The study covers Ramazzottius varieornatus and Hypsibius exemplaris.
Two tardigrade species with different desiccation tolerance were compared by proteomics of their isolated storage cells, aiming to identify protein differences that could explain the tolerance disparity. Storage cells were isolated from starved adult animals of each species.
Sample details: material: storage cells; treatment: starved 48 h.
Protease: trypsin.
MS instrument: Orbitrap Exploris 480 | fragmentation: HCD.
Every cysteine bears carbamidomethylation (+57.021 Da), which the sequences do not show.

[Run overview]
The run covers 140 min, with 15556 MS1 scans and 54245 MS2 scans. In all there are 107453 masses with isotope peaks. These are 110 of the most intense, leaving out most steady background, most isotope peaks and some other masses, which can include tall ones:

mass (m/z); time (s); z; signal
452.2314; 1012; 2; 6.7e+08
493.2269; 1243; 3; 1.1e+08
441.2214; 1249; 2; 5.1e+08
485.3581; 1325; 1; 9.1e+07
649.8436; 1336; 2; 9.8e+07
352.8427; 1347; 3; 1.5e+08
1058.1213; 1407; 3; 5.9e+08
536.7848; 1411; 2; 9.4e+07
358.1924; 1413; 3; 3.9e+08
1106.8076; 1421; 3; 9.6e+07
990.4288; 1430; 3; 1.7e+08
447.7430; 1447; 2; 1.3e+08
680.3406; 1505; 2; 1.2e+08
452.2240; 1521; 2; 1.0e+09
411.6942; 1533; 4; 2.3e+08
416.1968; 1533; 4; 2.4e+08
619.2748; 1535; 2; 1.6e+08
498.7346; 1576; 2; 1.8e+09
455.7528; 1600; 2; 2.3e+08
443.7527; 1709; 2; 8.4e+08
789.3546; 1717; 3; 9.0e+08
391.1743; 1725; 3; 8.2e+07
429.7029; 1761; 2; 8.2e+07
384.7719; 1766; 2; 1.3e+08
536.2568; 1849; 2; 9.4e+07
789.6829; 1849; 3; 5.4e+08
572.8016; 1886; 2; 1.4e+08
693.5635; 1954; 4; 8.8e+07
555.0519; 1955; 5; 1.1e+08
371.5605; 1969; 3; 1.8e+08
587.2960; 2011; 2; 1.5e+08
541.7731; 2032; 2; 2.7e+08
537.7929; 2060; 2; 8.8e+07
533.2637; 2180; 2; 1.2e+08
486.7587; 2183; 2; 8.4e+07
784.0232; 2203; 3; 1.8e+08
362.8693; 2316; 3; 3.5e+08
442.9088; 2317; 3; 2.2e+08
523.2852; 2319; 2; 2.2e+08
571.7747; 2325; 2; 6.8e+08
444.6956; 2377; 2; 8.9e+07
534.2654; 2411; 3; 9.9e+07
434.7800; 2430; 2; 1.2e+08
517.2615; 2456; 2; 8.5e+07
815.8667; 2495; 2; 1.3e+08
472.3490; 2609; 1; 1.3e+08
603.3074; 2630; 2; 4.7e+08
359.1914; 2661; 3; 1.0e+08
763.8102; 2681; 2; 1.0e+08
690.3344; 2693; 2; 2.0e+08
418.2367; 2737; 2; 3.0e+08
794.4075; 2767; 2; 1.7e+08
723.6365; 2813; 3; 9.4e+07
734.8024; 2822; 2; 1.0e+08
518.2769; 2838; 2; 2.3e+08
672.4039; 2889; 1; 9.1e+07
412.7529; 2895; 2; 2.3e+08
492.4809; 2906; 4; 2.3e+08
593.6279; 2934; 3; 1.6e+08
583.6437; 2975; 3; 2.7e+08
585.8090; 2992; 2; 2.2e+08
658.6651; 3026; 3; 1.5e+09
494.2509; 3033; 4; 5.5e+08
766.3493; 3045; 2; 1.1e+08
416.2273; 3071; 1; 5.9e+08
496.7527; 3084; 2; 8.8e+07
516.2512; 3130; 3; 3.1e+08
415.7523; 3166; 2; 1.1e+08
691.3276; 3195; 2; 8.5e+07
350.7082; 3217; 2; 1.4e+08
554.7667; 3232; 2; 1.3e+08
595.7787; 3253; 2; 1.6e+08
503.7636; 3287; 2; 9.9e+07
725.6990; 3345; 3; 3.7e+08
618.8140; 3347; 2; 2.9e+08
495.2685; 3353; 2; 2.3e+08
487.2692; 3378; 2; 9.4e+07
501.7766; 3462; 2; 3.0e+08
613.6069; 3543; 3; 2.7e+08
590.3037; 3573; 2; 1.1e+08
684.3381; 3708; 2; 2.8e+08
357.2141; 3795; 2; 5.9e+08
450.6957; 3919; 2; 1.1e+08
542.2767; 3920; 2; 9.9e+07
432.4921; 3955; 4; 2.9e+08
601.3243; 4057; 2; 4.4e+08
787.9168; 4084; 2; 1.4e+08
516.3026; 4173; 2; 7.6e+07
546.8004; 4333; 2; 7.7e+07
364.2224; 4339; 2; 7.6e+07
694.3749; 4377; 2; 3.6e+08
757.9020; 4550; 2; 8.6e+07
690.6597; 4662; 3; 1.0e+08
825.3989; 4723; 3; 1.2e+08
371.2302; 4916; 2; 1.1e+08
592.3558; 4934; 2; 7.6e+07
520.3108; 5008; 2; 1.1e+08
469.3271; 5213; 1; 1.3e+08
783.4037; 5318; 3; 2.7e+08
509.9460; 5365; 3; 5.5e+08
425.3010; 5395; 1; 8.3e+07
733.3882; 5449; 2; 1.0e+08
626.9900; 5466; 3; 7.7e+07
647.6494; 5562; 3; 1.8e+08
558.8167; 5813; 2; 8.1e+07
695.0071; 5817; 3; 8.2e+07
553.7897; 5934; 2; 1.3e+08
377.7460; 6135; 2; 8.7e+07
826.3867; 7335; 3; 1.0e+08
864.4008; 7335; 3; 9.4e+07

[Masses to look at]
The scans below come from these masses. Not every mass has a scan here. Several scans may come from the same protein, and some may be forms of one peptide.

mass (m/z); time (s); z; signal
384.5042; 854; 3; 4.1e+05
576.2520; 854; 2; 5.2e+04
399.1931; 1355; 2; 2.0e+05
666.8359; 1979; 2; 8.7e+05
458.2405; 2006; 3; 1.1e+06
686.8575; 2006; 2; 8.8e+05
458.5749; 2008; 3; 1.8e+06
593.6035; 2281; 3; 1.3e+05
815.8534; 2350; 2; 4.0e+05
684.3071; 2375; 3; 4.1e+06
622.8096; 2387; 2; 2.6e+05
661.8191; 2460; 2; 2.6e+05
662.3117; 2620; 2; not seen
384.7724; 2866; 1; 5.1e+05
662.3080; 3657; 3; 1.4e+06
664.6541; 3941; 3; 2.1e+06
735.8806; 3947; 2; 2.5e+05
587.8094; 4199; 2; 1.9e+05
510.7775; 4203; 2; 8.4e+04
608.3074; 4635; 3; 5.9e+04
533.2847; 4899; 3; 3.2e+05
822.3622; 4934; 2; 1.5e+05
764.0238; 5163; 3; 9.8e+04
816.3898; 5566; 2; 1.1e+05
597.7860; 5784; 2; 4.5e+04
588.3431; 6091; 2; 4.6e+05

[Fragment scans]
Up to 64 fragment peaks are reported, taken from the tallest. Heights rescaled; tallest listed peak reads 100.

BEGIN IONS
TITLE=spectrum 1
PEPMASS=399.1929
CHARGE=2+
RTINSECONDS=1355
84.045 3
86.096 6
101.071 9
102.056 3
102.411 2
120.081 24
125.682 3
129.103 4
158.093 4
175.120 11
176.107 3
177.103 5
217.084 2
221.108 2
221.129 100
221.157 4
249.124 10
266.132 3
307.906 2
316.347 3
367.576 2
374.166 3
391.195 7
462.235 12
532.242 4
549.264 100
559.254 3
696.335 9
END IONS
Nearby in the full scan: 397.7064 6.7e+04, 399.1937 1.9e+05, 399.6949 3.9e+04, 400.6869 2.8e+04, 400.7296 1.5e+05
Putative IDs:
1) TFSASER (confidence 99%)
From: CSD domain-containing protein (RvY_09278-1, A0A1D1VB98)
Interpreted peaks: 84.045 -> immonium E-H2O, 102.056 -> immonium E, 120.081 -> immonium F, 158.093 -> y1-NH3, 175.120 -> y1, 217.084 -> int. SE, 221.129 -> a2, 249.124 -> b2, 266.132 -> y5-H2O++, 374.166 -> y3-NH3, 391.195 -> y3, 462.235 -> y4, 532.242 -> y5-NH3, 549.264 -> y5, 696.335 -> y6

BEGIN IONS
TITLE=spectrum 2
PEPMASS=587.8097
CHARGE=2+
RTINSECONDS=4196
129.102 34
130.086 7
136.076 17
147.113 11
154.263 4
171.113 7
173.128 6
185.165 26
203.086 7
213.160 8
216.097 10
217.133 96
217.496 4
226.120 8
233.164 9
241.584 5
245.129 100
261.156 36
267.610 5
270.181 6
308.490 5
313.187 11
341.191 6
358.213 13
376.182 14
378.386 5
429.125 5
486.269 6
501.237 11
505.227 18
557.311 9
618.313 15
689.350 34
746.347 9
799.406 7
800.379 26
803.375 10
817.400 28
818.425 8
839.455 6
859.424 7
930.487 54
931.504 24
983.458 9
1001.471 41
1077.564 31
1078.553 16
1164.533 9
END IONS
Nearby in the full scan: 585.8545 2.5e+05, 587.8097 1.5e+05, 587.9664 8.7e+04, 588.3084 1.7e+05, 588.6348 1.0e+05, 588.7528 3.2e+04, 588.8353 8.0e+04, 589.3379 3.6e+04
Putative IDs:
1) PFIQALEDNK (confidence 99%)
From: Tropomodulin (RvY_05966, A0A1D1UZW4)
Interpreted peaks: 129.102 -> y1-H2O, 130.086 -> y1-NH3, 147.113 -> y1, 217.133 -> a2, 245.129 -> b2, 261.156 -> y2, 313.187 -> int. IQA, 358.213 -> b3, 376.182 -> y3, 486.269 -> b4, 505.227 -> y4, 557.311 -> b5, 618.313 -> y5, 689.350 -> y6, 799.406 -> y7-H2O, 800.379 -> y7-NH3, 817.400 -> y7, 930.487 -> y8, 1077.564 -> y9

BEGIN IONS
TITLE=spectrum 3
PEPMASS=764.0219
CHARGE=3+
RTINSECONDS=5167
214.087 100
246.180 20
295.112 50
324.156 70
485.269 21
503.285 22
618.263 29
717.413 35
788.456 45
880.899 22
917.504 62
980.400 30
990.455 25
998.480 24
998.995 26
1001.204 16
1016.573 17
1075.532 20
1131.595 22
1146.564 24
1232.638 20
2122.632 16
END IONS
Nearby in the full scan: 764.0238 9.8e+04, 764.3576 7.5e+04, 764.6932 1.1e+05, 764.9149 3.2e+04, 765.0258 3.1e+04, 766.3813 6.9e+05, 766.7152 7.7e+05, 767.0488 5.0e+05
Putative IDs:
1) FM(ox)PPEPDNNTDVEATIEQVK (confidence 99%)
From: Tropomodulin (RvY_05966, A0A1D1UZW4)
Interpreted peaks: 246.180 -> y2, 295.112 -> b2, 324.156 -> int. PPE, 485.269 -> y4-H2O, 503.285 -> y4, 618.263 -> b5, 717.413 -> y6, 788.456 -> y7, 917.504 -> y8, 998.480 -> y18++, 1016.573 -> y9, 1131.595 -> y10, 1232.638 -> y11

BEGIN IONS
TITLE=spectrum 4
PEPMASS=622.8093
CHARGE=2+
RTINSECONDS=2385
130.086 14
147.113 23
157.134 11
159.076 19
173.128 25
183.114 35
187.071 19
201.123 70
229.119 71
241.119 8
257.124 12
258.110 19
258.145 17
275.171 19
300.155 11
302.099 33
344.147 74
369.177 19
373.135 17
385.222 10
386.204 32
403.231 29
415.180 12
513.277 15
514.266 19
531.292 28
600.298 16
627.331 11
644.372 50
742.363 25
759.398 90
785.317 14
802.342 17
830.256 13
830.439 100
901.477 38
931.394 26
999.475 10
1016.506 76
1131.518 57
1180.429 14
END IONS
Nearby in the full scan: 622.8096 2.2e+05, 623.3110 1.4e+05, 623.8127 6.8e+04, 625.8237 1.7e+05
Putative IDs:
1) LDDAADLQQQK (confidence 99%)
From: Microtubule-associated protein Jupiter (RvY_17622-1, A0A1D1W8J4)
Interpreted peaks: 130.086 -> y1-NH3, 147.113 -> y1, 159.076 -> int. DA-CO, 187.071 -> int. DA, 201.123 -> a2, 229.119 -> b2, 257.124 -> int. QQ, 258.110 -> int. DAA, 258.145 -> y2-NH3, 275.171 -> y2, 300.155 -> int. ADL, 302.099 -> int. DDA, 344.147 -> b3, 373.135 -> int. DDAA, 385.222 -> y3-H2O, 386.204 -> y3-NH3, 403.231 -> y3, 415.180 -> b4, 513.277 -> y4-H2O, 514.266 -> y4-NH3, 531.292 -> y4, 644.372 -> y5, 759.398 -> y6, 830.439 -> y7, 901.477 -> y8, 999.475 -> y9-NH3, 1016.506 -> y9, 1131.518 -> y10

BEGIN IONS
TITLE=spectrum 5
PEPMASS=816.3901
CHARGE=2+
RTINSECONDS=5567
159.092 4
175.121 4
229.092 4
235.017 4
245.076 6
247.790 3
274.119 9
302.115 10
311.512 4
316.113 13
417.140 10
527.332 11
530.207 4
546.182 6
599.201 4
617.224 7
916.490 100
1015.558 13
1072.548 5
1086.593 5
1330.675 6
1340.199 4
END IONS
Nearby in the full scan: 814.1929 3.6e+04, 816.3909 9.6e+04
Putative IDs:
1) DWDEAVPYEPGVVR (confidence 99%)
From: Tropomodulin (RvY_05966, A0A1D1UZW4)
Interpreted peaks: 159.092 -> immonium W, 175.121 -> y1, 245.076 -> int. DE, 274.119 -> a2, 302.115 -> b2, 316.113 -> int. DEA, 417.140 -> b3, 527.332 -> y5, 546.182 -> b4, 599.201 -> b5-H2O, 617.224 -> b5, 916.490 -> y8, 1015.558 -> y9, 1086.593 -> y10, 1330.675 -> y12

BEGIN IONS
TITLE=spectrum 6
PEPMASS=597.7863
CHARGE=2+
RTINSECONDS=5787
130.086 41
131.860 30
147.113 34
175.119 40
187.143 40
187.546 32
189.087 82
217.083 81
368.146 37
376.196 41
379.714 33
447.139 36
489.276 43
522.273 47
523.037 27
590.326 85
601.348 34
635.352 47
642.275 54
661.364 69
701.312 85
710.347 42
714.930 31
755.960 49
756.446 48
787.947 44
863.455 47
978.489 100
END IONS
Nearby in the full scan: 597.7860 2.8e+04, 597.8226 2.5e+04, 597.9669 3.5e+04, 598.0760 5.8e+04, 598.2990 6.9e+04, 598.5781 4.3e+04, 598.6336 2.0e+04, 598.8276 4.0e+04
Putative IDs:
1) SEDDILEAFR (confidence 95%)
From: Mitochondrial import inner membrane translocase subunit TIM50 (RvY_09523-1, A0A1D1VIR3)
Interpreted peaks: 175.119 -> y1, 189.087 -> a2, 217.083 -> b2, 376.196 -> y3-NH3, 447.139 -> b4, 522.273 -> y4, 635.352 -> y5, 863.455 -> y7, 978.489 -> y8

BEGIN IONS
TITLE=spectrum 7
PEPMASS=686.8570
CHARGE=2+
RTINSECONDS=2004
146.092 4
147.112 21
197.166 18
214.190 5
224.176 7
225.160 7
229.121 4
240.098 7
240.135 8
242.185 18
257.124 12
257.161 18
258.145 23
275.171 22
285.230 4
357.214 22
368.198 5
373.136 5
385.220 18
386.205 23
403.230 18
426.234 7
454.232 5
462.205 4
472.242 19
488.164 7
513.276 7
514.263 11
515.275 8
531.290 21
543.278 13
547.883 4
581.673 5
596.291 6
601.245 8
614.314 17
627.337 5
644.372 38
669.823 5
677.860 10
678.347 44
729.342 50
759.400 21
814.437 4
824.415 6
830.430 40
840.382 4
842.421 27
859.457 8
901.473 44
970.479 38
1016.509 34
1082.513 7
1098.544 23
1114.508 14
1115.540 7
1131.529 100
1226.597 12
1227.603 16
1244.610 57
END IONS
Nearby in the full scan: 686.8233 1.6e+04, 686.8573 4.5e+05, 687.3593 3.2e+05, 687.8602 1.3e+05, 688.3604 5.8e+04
Compared with scan 4, the neutral mass is about 128.10 Da heavier. Recurring here: scan 4's y3, y4, y5, y6, y7, y8, y9 and y10. Shifted by that mass: scan 4's b2 to 357.214 (b3 here), b3 to 472.242 (b4 here), b4 to 543.278 (b5 here).
Putative IDs:
1) KLDDAADLQQQK (confidence 99%)
From: Microtubule-associated protein Jupiter (RvY_17622-1, A0A1D1W8J4)
Interpreted peaks: 147.112 -> y1, 214.190 -> a2, 224.176 -> b2-H2O, 225.160 -> b2-NH3, 242.185 -> b2, 257.124 -> int. QQ, 257.161 -> y2-H2O, 258.145 -> y2-NH3, 275.171 -> y2, 357.214 -> b3, 373.136 -> int. DDAA, 385.220 -> y3-H2O, 386.205 -> y3-NH3, 403.230 -> y3, 454.232 -> b4-H2O, 472.242 -> b4, 513.276 -> y4-H2O, 514.263 -> y4-NH3, 531.290 -> y4, 543.278 -> b5, 614.314 -> b6, 627.337 -> y5-NH3, 644.372 -> y5, 677.860 -> precursor-H2O++, 678.347 -> precursor-NH3++, 729.342 -> b7, 759.400 -> y6, 824.415 -> b8-H2O, 830.430 -> y7, 842.421 -> b8, 901.473 -> y8, 970.479 -> b9, 1016.509 -> y9, 1098.544 -> b10, 1114.508 -> y10-NH3, 1131.529 -> y10, 1226.597 -> b11, 1227.603 -> b11 isotope, 1244.610 -> y11

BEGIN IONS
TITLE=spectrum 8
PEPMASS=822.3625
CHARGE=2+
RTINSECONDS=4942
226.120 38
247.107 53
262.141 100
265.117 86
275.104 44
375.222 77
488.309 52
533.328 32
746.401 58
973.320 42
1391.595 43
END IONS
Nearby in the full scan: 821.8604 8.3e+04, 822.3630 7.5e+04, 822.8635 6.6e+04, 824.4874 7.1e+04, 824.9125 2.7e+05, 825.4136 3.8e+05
Putative IDs:
1) EYEDM(ox)NVEEILDK selected as M+1 (confidence 85%)
2) another sequence or form (confidence 15%)
From: Tropomodulin (RvY_05966, A0A1D1UZW4)
Interpreted peaks: 262.141 -> y2, 265.117 -> a2, 275.104 -> b2-H2O, 375.222 -> y3, 488.309 -> y4, 746.401 -> y6

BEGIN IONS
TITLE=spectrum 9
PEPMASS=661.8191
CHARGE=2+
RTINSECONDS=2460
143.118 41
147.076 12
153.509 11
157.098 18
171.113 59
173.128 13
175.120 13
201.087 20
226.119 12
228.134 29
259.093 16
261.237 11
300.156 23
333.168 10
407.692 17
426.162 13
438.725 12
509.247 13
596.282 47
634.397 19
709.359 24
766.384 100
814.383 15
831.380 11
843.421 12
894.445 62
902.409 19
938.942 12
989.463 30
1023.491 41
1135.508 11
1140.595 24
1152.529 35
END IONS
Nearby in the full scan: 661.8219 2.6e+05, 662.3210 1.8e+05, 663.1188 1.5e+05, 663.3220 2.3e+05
Putative IDs:
1) VAEEQGLSNGYR (confidence 99%)
From: HIT domain-containing protein (RvY_10170-1, A0A1D1VBV9)
Interpreted peaks: 143.118 -> a2, 171.113 -> b2, 175.120 -> y1, 201.087 -> int. AE, 259.093 -> int. EE, 300.156 -> b3, 438.725 -> y8-H2O++, 509.247 -> y4, 596.282 -> y5, 709.359 -> y6, 766.384 -> y7, 894.445 -> y8, 1023.491 -> y9, 1135.508 -> y10-NH3, 1152.529 -> y10

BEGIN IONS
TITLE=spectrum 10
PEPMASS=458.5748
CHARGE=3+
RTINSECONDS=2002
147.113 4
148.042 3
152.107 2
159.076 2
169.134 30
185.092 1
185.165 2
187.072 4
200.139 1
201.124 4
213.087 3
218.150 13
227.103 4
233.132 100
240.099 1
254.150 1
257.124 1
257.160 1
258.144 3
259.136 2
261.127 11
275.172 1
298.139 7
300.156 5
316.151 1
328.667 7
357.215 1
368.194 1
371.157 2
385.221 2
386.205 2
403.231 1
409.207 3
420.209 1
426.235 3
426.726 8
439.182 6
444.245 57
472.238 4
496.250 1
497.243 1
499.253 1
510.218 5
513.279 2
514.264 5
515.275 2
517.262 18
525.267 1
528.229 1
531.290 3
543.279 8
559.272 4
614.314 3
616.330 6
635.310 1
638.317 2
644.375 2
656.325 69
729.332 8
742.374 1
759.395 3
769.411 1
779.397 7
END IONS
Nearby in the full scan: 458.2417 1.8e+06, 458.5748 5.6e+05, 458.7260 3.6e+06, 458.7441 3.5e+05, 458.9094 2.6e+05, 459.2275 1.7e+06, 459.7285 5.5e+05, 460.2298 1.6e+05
Putative IDs: not identified

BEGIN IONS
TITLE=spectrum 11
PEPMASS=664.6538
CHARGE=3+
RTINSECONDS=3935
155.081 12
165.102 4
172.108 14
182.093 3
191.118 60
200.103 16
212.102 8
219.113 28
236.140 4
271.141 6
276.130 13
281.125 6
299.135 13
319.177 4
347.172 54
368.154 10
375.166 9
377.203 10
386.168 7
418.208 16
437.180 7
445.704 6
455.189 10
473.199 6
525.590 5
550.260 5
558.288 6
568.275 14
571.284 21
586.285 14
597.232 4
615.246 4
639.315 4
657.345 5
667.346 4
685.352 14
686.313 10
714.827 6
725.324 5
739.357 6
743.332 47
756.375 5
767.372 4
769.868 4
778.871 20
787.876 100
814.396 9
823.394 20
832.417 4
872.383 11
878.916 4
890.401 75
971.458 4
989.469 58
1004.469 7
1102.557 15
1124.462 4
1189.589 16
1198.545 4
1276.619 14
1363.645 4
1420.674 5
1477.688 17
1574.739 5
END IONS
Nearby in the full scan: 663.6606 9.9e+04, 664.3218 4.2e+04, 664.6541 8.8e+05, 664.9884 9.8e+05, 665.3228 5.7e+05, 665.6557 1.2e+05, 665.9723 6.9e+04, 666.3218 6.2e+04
Putative IDs:
1) AFQAPGGSSSIVFGDGHTEK (confidence 99%)
From: Microtubule-associated protein Jupiter (RvY_17622-1, A0A1D1W8J4)
Interpreted peaks: 155.081 -> int. PG, 172.108 -> int. QA-CO, 191.118 -> a2, 200.103 -> int. QA, 212.102 -> int. PGG, 219.113 -> b2, 299.135 -> int. PGGS, 319.177 -> a3, 347.172 -> b3, 368.154 -> int. HTE, 377.203 -> y3, 386.168 -> int. PGGSS, 418.208 -> b4, 445.704 -> y8++, 473.199 -> int. PGGSSS, 571.284 -> y5, 586.285 -> y11-H2O++, 686.313 -> y6, 725.324 -> y7-H2O, 739.357 -> y15++, 743.332 -> y7, 778.871 -> y16-H2O++, 787.876 -> y16++, 814.396 -> y17-H2O++, 823.394 -> y17++, 872.383 -> b10-H2O, 878.916 -> y18-NH3++, 890.401 -> b10, 971.458 -> y9-H2O, 989.469 -> y9, 1102.557 -> b12, 1189.589 -> y11, 1276.619 -> y12, 1363.645 -> y13, 1420.674 -> y14, 1477.688 -> y15, 1574.739 -> y16

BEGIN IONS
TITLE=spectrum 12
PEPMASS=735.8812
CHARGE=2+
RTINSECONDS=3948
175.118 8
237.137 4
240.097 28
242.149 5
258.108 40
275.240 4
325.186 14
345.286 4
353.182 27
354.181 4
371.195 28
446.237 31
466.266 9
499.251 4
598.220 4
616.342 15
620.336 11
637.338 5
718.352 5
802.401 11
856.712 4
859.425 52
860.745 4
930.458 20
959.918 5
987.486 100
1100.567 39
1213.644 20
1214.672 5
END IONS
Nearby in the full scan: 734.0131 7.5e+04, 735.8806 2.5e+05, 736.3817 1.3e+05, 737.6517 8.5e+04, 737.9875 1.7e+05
Putative IDs:
1) EQLLGAGGEGLPSSR (confidence 99%)
From: NADH dehydrogenase [ubiquinone] 1 alpha subcomplex subunit 7 (RvY_03270-1, A0A1D1UMG0)
Interpreted peaks: 175.118 -> y1, 240.097 -> b2-H2O, 242.149 -> int. QL, 258.108 -> b2, 353.182 -> b3-H2O, 371.195 -> b3, 446.237 -> y4, 466.266 -> b4-H2O, 616.342 -> y6, 802.401 -> y8, 859.425 -> y9, 930.458 -> y10, 987.486 -> y11, 1100.567 -> y12, 1213.644 -> y13

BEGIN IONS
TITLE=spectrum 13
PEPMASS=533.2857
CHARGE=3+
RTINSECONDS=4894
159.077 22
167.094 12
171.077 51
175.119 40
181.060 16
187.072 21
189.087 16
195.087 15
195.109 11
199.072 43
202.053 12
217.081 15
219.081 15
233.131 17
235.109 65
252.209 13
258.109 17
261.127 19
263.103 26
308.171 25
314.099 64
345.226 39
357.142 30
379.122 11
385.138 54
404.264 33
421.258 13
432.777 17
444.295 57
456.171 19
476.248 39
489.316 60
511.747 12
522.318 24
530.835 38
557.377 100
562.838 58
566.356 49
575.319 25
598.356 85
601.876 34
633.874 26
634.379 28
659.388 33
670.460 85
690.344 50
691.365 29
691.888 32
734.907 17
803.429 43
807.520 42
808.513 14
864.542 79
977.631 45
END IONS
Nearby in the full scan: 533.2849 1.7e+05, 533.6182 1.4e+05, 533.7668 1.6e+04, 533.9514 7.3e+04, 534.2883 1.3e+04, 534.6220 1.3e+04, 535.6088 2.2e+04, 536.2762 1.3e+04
Putative IDs:
1) ESDAAM(ox)LGHLLVVAR (confidence 99%)
From: HIT domain-containing protein (RvY_10170-1, A0A1D1VBV9)
Interpreted peaks: 159.077 -> int. DA-CO, 167.094 -> int. GH-CO, 175.119 -> y1, 187.072 -> int. DA, 189.087 -> a2, 195.087 -> int. GH, 199.072 -> b2-H2O, 217.081 -> b2, 219.081 -> int. AM(ox), 233.131 -> int. M(ox)L-CO, 258.109 -> int. DAA, 261.127 -> int. M(ox)L, 308.171 -> int. LGH, 314.099 -> b3-H2O, 345.226 -> y3, 385.138 -> b4-H2O, 404.264 -> y7++, 421.258 -> int. LGHL, 432.777 -> y8++, 444.295 -> y4, 456.171 -> b5-H2O, 489.316 -> y9++, 530.835 -> y10-CH4SO++, 557.377 -> y5, 562.838 -> y10++, 566.356 -> y11-CH4SO++, 598.356 -> y11++, 601.876 -> y12-CH4SO++, 633.874 -> y12++, 634.379 -> y12++ isotope, 670.460 -> y6, 734.907 -> y14++, 807.520 -> y7, 864.542 -> y8, 977.631 -> y9

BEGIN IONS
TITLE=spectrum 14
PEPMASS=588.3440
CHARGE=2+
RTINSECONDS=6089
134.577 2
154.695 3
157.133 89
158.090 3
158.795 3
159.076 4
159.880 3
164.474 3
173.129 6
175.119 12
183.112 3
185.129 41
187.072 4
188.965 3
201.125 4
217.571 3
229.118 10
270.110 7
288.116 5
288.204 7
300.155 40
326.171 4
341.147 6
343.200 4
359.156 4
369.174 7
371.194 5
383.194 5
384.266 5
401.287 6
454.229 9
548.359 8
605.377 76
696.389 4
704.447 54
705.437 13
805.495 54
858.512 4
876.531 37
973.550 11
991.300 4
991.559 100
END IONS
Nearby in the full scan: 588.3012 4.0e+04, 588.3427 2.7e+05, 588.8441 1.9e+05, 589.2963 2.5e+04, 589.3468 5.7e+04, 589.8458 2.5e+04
Putative IDs:
1) ALDATVGFLLR (confidence 99%)
From: DUF19 domain-containing protein (RvY_13228-1, A0A1D1VUN8)
Interpreted peaks: 157.133 -> a2, 158.090 -> y1-NH3, 159.076 -> int. DA-CO, 173.129 -> int. TV-CO, 175.119 -> y1, 183.112 -> int. TV-H2O, 185.129 -> b2, 187.072 -> int. DA, 201.125 -> int. TV, 229.118 -> int. LD, 288.204 -> y2, 300.155 -> b3, 343.200 -> a4, 371.194 -> b4, 401.287 -> y3, 454.229 -> b5-H2O, 548.359 -> y4, 605.377 -> y5, 704.447 -> y6, 805.495 -> y7, 876.531 -> y8, 973.550 -> y9-H2O, 991.559 -> y9

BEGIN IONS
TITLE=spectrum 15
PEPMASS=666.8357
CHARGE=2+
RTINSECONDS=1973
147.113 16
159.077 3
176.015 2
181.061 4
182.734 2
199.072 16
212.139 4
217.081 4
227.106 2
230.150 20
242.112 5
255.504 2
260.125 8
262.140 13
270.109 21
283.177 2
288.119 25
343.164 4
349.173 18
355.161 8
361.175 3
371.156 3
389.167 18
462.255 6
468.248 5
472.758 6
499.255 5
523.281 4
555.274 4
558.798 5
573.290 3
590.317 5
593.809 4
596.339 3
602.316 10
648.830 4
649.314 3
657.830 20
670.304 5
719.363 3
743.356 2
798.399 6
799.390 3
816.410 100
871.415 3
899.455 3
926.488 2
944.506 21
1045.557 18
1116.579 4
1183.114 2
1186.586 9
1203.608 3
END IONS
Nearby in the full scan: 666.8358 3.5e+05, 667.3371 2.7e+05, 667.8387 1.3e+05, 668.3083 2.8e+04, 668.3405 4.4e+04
Putative IDs:
1) (ac)-SSATKPEQLSDK (confidence 99%)
From: CSD domain-containing protein (RvY_09278-1, A0A1D1VB98)
Interpreted peaks: 147.113 -> y1, 159.077 -> int. SA, 199.072 -> b2-H2O, 212.139 -> int. TK-H2O, 217.081 -> b2, 230.150 -> int. TK, 260.125 -> a3, 262.140 -> y2, 270.109 -> b3-H2O, 288.119 -> b3, 349.173 -> y3, 355.161 -> int. PEQ, 371.156 -> b4-H2O, 389.167 -> b4, 462.255 -> y4, 468.248 -> int. PEQL, 472.758 -> y8++, 499.255 -> b5-H2O, 523.281 -> y9++, 555.274 -> int. PEQLS, 558.798 -> y10++, 573.290 -> y5-NH3, 590.317 -> y5, 593.809 -> y11-NH3++, 602.316 -> y11++, 657.830 -> precursor-H2O++, 670.304 -> int. PEQLSD, 719.363 -> y6, 743.356 -> b7, 798.399 -> y7-H2O, 799.390 -> y7-NH3, 816.410 -> y7, 871.415 -> b8, 926.488 -> y8-H2O, 944.506 -> y8, 1045.557 -> y9, 1116.579 -> y10, 1186.586 -> y11-NH3, 1203.608 -> y11

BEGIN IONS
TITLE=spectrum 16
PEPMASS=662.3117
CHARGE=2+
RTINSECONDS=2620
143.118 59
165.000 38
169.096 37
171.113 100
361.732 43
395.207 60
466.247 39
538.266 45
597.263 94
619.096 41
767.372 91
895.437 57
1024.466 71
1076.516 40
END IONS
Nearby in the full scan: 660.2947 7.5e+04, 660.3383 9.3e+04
Compared with scan 9, the neutral mass is about 0.99 Da heavier. Recurring here: scan 9's b2. Shifted by that mass: scan 9's y5 to 597.263, y7 to 767.372, y8 to 895.437, y9 to 1024.466.
Putative IDs:
1) VAEEQGLSN(deam)GYR (confidence 98%)
From: HIT domain-containing protein (RvY_10170-1, A0A1D1VBV9)
Interpreted peaks: 143.118 -> a2, 171.113 -> b2, 395.207 -> y3, 597.263 -> y5, 767.372 -> y7, 895.437 -> y8, 1024.466 -> y9

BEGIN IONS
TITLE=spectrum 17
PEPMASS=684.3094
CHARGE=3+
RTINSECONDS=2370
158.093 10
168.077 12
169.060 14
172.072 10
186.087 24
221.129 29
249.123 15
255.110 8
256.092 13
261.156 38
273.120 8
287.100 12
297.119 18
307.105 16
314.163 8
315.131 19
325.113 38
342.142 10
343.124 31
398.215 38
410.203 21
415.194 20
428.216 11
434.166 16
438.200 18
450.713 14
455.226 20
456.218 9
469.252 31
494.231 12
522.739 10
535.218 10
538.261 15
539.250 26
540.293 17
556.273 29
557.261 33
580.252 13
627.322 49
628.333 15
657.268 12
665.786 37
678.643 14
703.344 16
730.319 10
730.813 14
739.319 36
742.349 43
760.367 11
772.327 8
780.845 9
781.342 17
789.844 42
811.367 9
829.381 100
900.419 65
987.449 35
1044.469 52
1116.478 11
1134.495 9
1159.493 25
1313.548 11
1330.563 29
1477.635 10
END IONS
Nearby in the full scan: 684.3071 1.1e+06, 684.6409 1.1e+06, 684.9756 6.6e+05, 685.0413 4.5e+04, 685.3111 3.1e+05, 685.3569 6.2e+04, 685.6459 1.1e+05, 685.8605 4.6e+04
Putative IDs:
1) QGSSLTFGNDGSASDSAAHNK (confidence 99%)
From: Microtubule-associated protein Jupiter (RvY_17622-1, A0A1D1W8J4)
Interpreted peaks: 158.093 -> a2, 168.077 -> b2-H2O, 169.060 -> b2-NH3, 172.072 -> int. GN, 186.087 -> b2, 221.129 -> int. TF-CO, 249.123 -> int. TF, 255.110 -> b3-H2O, 256.092 -> b3-NH3, 261.156 -> y2, 273.120 -> b3, 287.100 -> int. GND, 314.163 -> y6++, 342.142 -> b4-H2O, 343.124 -> b4-NH3, 398.215 -> y3, 415.194 -> y8++, 434.166 -> int. FGND, 450.713 -> y9++, 455.226 -> b5-H2O, 469.252 -> y4, 494.231 -> y10++, 522.739 -> y11++, 540.293 -> y5, 556.273 -> b6-H2O, 557.261 -> b6-NH3, 580.252 -> y12++, 627.322 -> y6, 657.268 -> y14-NH3++, 665.786 -> y14++, 703.344 -> b7-H2O, 730.319 -> y15-H2O++, 730.813 -> y15-NH3++, 739.319 -> y15++, 742.349 -> y7, 760.367 -> b8-H2O, 780.845 -> y16-H2O++, 789.844 -> y16++, 811.367 -> y8-H2O, 829.381 -> y8, 900.419 -> y9, 987.449 -> y10, 1044.469 -> y11, 1159.493 -> y12, 1313.548 -> y14-NH3, 1330.563 -> y14, 1477.635 -> y15

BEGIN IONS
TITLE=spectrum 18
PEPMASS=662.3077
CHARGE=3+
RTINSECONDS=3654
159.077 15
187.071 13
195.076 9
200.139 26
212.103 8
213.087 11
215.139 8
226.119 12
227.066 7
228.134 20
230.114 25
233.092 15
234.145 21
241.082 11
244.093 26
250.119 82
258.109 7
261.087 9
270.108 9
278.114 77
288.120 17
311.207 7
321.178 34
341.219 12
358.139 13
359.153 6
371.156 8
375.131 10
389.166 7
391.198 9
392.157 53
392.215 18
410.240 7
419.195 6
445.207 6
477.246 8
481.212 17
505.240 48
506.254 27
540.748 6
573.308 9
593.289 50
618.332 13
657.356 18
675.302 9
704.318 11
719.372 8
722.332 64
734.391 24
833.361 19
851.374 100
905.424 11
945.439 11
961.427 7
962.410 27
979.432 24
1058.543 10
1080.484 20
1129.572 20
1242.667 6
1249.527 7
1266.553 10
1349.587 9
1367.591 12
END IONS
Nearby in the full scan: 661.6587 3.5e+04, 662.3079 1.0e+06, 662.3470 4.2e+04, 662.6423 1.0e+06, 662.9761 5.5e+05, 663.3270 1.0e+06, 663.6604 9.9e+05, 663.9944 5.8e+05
Putative IDs:
1) NYNLITGETQEESNASSK (confidence 99%)
From: Microtubule-associated protein Jupiter (RvY_17622-1, A0A1D1W8J4)
Interpreted peaks: 159.077 -> int. TG, 187.071 -> int. GE, 200.139 -> int. NL-CO, 212.103 -> int. TQ-H2O, 215.139 -> int. IT, 228.134 -> int. NL, 230.114 -> int. TQ, 234.145 -> y2, 250.119 -> a2, 258.109 -> int. QE, 261.087 -> b2-NH3, 270.108 -> int. TGE-H2O, 278.114 -> b2, 288.120 -> int. TGE, 321.178 -> y3, 341.219 -> int. NLI, 359.153 -> int. ETQ, 375.131 -> b3-NH3, 389.166 -> int. TGET, 391.198 -> int. YNL, 392.157 -> b3, 392.215 -> y4, 477.246 -> a4, 481.212 -> y9-H2O++, 505.240 -> b4, 506.254 -> y5, 540.748 -> y10++, 593.289 -> y6, 704.318 -> y7-H2O, 719.372 -> b6, 722.332 -> y7, 833.361 -> y8-H2O, 851.374 -> y8, 961.427 -> y9-H2O, 962.410 -> y9-NH3, 979.432 -> y9, 1080.484 -> y10, 1249.527 -> y12-NH3, 1266.553 -> y12, 1349.587 -> y13-H2O, 1367.591 -> y13

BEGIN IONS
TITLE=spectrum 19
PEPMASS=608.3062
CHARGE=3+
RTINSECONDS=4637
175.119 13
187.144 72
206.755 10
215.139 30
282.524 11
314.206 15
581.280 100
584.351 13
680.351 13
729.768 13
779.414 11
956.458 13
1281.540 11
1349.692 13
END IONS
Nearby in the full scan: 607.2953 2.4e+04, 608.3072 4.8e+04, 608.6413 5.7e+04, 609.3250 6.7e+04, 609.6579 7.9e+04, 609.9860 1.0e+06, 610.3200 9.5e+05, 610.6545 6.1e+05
Putative IDs:
1) TIVVEWDSNVVPGHDR (confidence 90%)
From: Mitochondrial import inner membrane translocase subunit TIM50 (RvY_09523-1, A0A1D1VIR3)
Interpreted peaks: 175.119 -> y1, 187.144 -> a2, 215.139 -> b2, 314.206 -> b3, 581.280 -> y5, 680.351 -> y6, 779.414 -> y7

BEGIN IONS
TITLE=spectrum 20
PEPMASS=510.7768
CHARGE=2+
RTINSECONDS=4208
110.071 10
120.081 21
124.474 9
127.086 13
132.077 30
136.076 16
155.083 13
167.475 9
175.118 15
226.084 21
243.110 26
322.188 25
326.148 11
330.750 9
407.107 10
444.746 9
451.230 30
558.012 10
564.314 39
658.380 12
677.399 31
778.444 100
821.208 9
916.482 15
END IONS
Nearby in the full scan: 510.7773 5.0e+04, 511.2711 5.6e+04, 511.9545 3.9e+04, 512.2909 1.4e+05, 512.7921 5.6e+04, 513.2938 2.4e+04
Putative IDs:
1) NQTLLEFR (confidence 99%)
From: Tropomodulin (RvY_05966, A0A1D1UZW4)
Interpreted peaks: 120.081 -> immonium F, 175.118 -> y1, 226.084 -> b2-NH3, 243.110 -> b2, 322.188 -> y2, 326.148 -> b3-H2O, 444.746 -> y7-H2O++, 451.230 -> y3, 564.314 -> y4, 677.399 -> y5, 778.444 -> y6

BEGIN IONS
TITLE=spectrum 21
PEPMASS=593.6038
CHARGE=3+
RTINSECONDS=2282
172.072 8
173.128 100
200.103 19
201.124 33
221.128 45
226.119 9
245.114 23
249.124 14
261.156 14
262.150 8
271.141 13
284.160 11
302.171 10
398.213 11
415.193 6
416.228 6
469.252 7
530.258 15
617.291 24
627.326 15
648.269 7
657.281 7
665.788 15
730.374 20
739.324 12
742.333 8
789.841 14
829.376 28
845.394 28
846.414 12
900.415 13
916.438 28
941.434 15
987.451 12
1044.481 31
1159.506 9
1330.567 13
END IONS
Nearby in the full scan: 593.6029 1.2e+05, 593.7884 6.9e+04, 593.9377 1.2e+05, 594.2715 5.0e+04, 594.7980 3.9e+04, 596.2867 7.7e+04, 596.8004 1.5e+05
Relative to scan 17, this peptide measures about 272.12 Da lighter. Shared peaks include that scan's y9, y10, y11, y12, y14, y14++, y15++ and y16++.
Putative IDs:
1) SLTFGNDGSASDSAAHNK (confidence 99%)
From: Microtubule-associated protein Jupiter (RvY_17622-1, A0A1D1W8J4)
Interpreted peaks: 172.072 -> int. GN, 173.128 -> a2, 201.124 -> b2, 221.128 -> int. TF-CO, 249.124 -> int. TF, 261.156 -> y2, 284.160 -> b3-H2O, 302.171 -> b3, 398.213 -> y3, 415.193 -> y8++, 469.252 -> y4, 627.326 -> y6, 657.281 -> y14-NH3++, 665.788 -> y14++, 739.324 -> y15++, 789.841 -> y16++, 829.376 -> y8, 900.415 -> y9, 987.451 -> y10, 1044.481 -> y11, 1159.506 -> y12, 1330.567 -> y14

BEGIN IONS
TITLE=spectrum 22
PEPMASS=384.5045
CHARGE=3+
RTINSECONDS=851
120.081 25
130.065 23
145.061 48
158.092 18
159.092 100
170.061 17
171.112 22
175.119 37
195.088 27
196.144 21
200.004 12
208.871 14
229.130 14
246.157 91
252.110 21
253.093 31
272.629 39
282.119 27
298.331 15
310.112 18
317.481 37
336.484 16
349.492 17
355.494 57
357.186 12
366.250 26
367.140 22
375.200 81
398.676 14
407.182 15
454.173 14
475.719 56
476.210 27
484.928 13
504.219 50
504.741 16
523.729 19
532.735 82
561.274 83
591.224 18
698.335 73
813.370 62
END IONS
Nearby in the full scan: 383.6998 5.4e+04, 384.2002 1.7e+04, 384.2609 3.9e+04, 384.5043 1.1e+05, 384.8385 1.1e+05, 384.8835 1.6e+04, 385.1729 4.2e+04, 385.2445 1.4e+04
Putative IDs:
1) SGGHDHWEAR (confidence 99%)
From: CSD domain-containing protein (RvY_09278-1, A0A1D1VB98)
Interpreted peaks: 145.061 -> b2, 158.092 -> y1-NH3, 159.092 -> immonium W, 175.119 -> y1, 195.088 -> int. GH, 229.130 -> y2-NH3, 246.157 -> y2, 252.110 -> int. GGH, 253.093 -> int. HD, 272.629 -> y4-NH3++, 310.112 -> int. GHD, 317.481 -> y7+++, 336.484 -> y8+++, 355.494 -> y9+++, 357.186 -> y3-H2O, 375.200 -> y3, 398.676 -> y6-NH3++, 407.182 -> y6++, 454.173 -> b5, 475.719 -> y7++, 504.219 -> y8++, 523.729 -> y9-H2O++, 532.735 -> y9++, 561.274 -> y4, 591.224 -> b6, 698.335 -> y5, 813.370 -> y6

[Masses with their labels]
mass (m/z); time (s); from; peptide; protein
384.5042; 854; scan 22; SGGHDHWEAR; CSD domain-containing protein (A0A1D1VB98)
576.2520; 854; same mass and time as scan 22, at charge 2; SGGHDHWEAR; CSD domain-containing protein (A0A1D1VB98)
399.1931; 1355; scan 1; TFSASER; CSD domain-containing protein (A0A1D1VB98)
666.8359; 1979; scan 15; (ac)-SSATKPEQLSDK; CSD domain-containing protein (A0A1D1VB98)
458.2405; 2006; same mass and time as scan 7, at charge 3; KLDDAADLQQQK; Microtubule-associated protein Jupiter (A0A1D1W8J4)
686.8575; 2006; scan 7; KLDDAADLQQQK; Microtubule-associated protein Jupiter (A0A1D1W8J4)
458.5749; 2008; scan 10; no label; -
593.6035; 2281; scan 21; SLTFGNDGSASDSAAHNK; Microtubule-associated protein Jupiter (A0A1D1W8J4)
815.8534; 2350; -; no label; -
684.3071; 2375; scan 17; QGSSLTFGNDGSASDSAAHNK; Microtubule-associated protein Jupiter (A0A1D1W8J4)
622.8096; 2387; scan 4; LDDAADLQQQK; Microtubule-associated protein Jupiter (A0A1D1W8J4)
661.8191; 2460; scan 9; VAEEQGLSNGYR; HIT domain-containing protein (A0A1D1VBV9)
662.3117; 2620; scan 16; VAEEQGLSN(deam)GYR; HIT domain-containing protein (A0A1D1VBV9)
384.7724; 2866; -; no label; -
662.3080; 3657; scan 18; NYNLITGETQEESNASSK; Microtubule-associated protein Jupiter (A0A1D1W8J4)
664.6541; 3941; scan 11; AFQAPGGSSSIVFGDGHTEK; Microtubule-associated protein Jupiter (A0A1D1W8J4)
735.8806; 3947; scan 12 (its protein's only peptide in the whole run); EQLLGAGGEGLPSSR; NADH dehydrogenase [ubiquinone] 1 alpha subcomplex subunit 7 (A0A1D1UMG0) (rests on one peptide)
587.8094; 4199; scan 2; PFIQALEDNK; Tropomodulin (A0A1D1UZW4)
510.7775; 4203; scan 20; NQTLLEFR; Tropomodulin (A0A1D1UZW4)
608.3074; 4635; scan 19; TIVVEWDSNVVPGHDR; Mitochondrial import inner membrane translocase subunit TIM50 (A0A1D1VIR3)
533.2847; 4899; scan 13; ESDAAM(ox)LGHLLVVAR; HIT domain-containing protein (A0A1D1VBV9)
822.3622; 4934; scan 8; EYEDM(ox)NVEEILDK selected as M+1; Tropomodulin (A0A1D1UZW4)
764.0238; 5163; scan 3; FM(ox)PPEPDNNTDVEATIEQVK; Tropomodulin (A0A1D1UZW4)
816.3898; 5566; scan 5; DWDEAVPYEPGVVR; Tropomodulin (A0A1D1UZW4)
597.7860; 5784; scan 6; SEDDILEAFR; Mitochondrial import inner membrane translocase subunit TIM50 (A0A1D1VIR3)
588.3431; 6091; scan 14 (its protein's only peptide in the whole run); ALDATVGFLLR; DUF19 domain-containing protein (A0A1D1VUN8) (rests on one peptide)

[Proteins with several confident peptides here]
- Scans 1, 15 and 22: 3 peptides of CSD domain-containing protein (RvY_09278-1, A0A1D1VB98). These scans cover residues 2-13, 50-56 and 133-142 of its 150 residues.
- Scans 2, 3, 5, 8 and 20: 5 peptides of Tropomodulin (RvY_05966, A0A1D1UZW4). These scans cover residues 12-24, 80-93, 183-202, 254-263 and 290-297 of its 361 residues.
- Scans 4, 7, 11, 17, 18 and 21: 6 peptides of Microtubule-associated protein Jupiter (RvY_17622-1, A0A1D1W8J4). These scans cover residues 6-25, 34-45, 128-148 and 155-172 of its 217 residues.
- Scans 6 and 19: 2 peptides of Mitochondrial import inner membrane translocase subunit TIM50 (RvY_09523-1, A0A1D1VIR3). These scans cover residues 333-348 and 392-401 of its 442 residues.
- Scans 9, 13 and 16: 2 peptides of HIT domain-containing protein (RvY_10170-1, A0A1D1VBV9). These scans cover residues 114-128 and 130-141 of its 172 residues.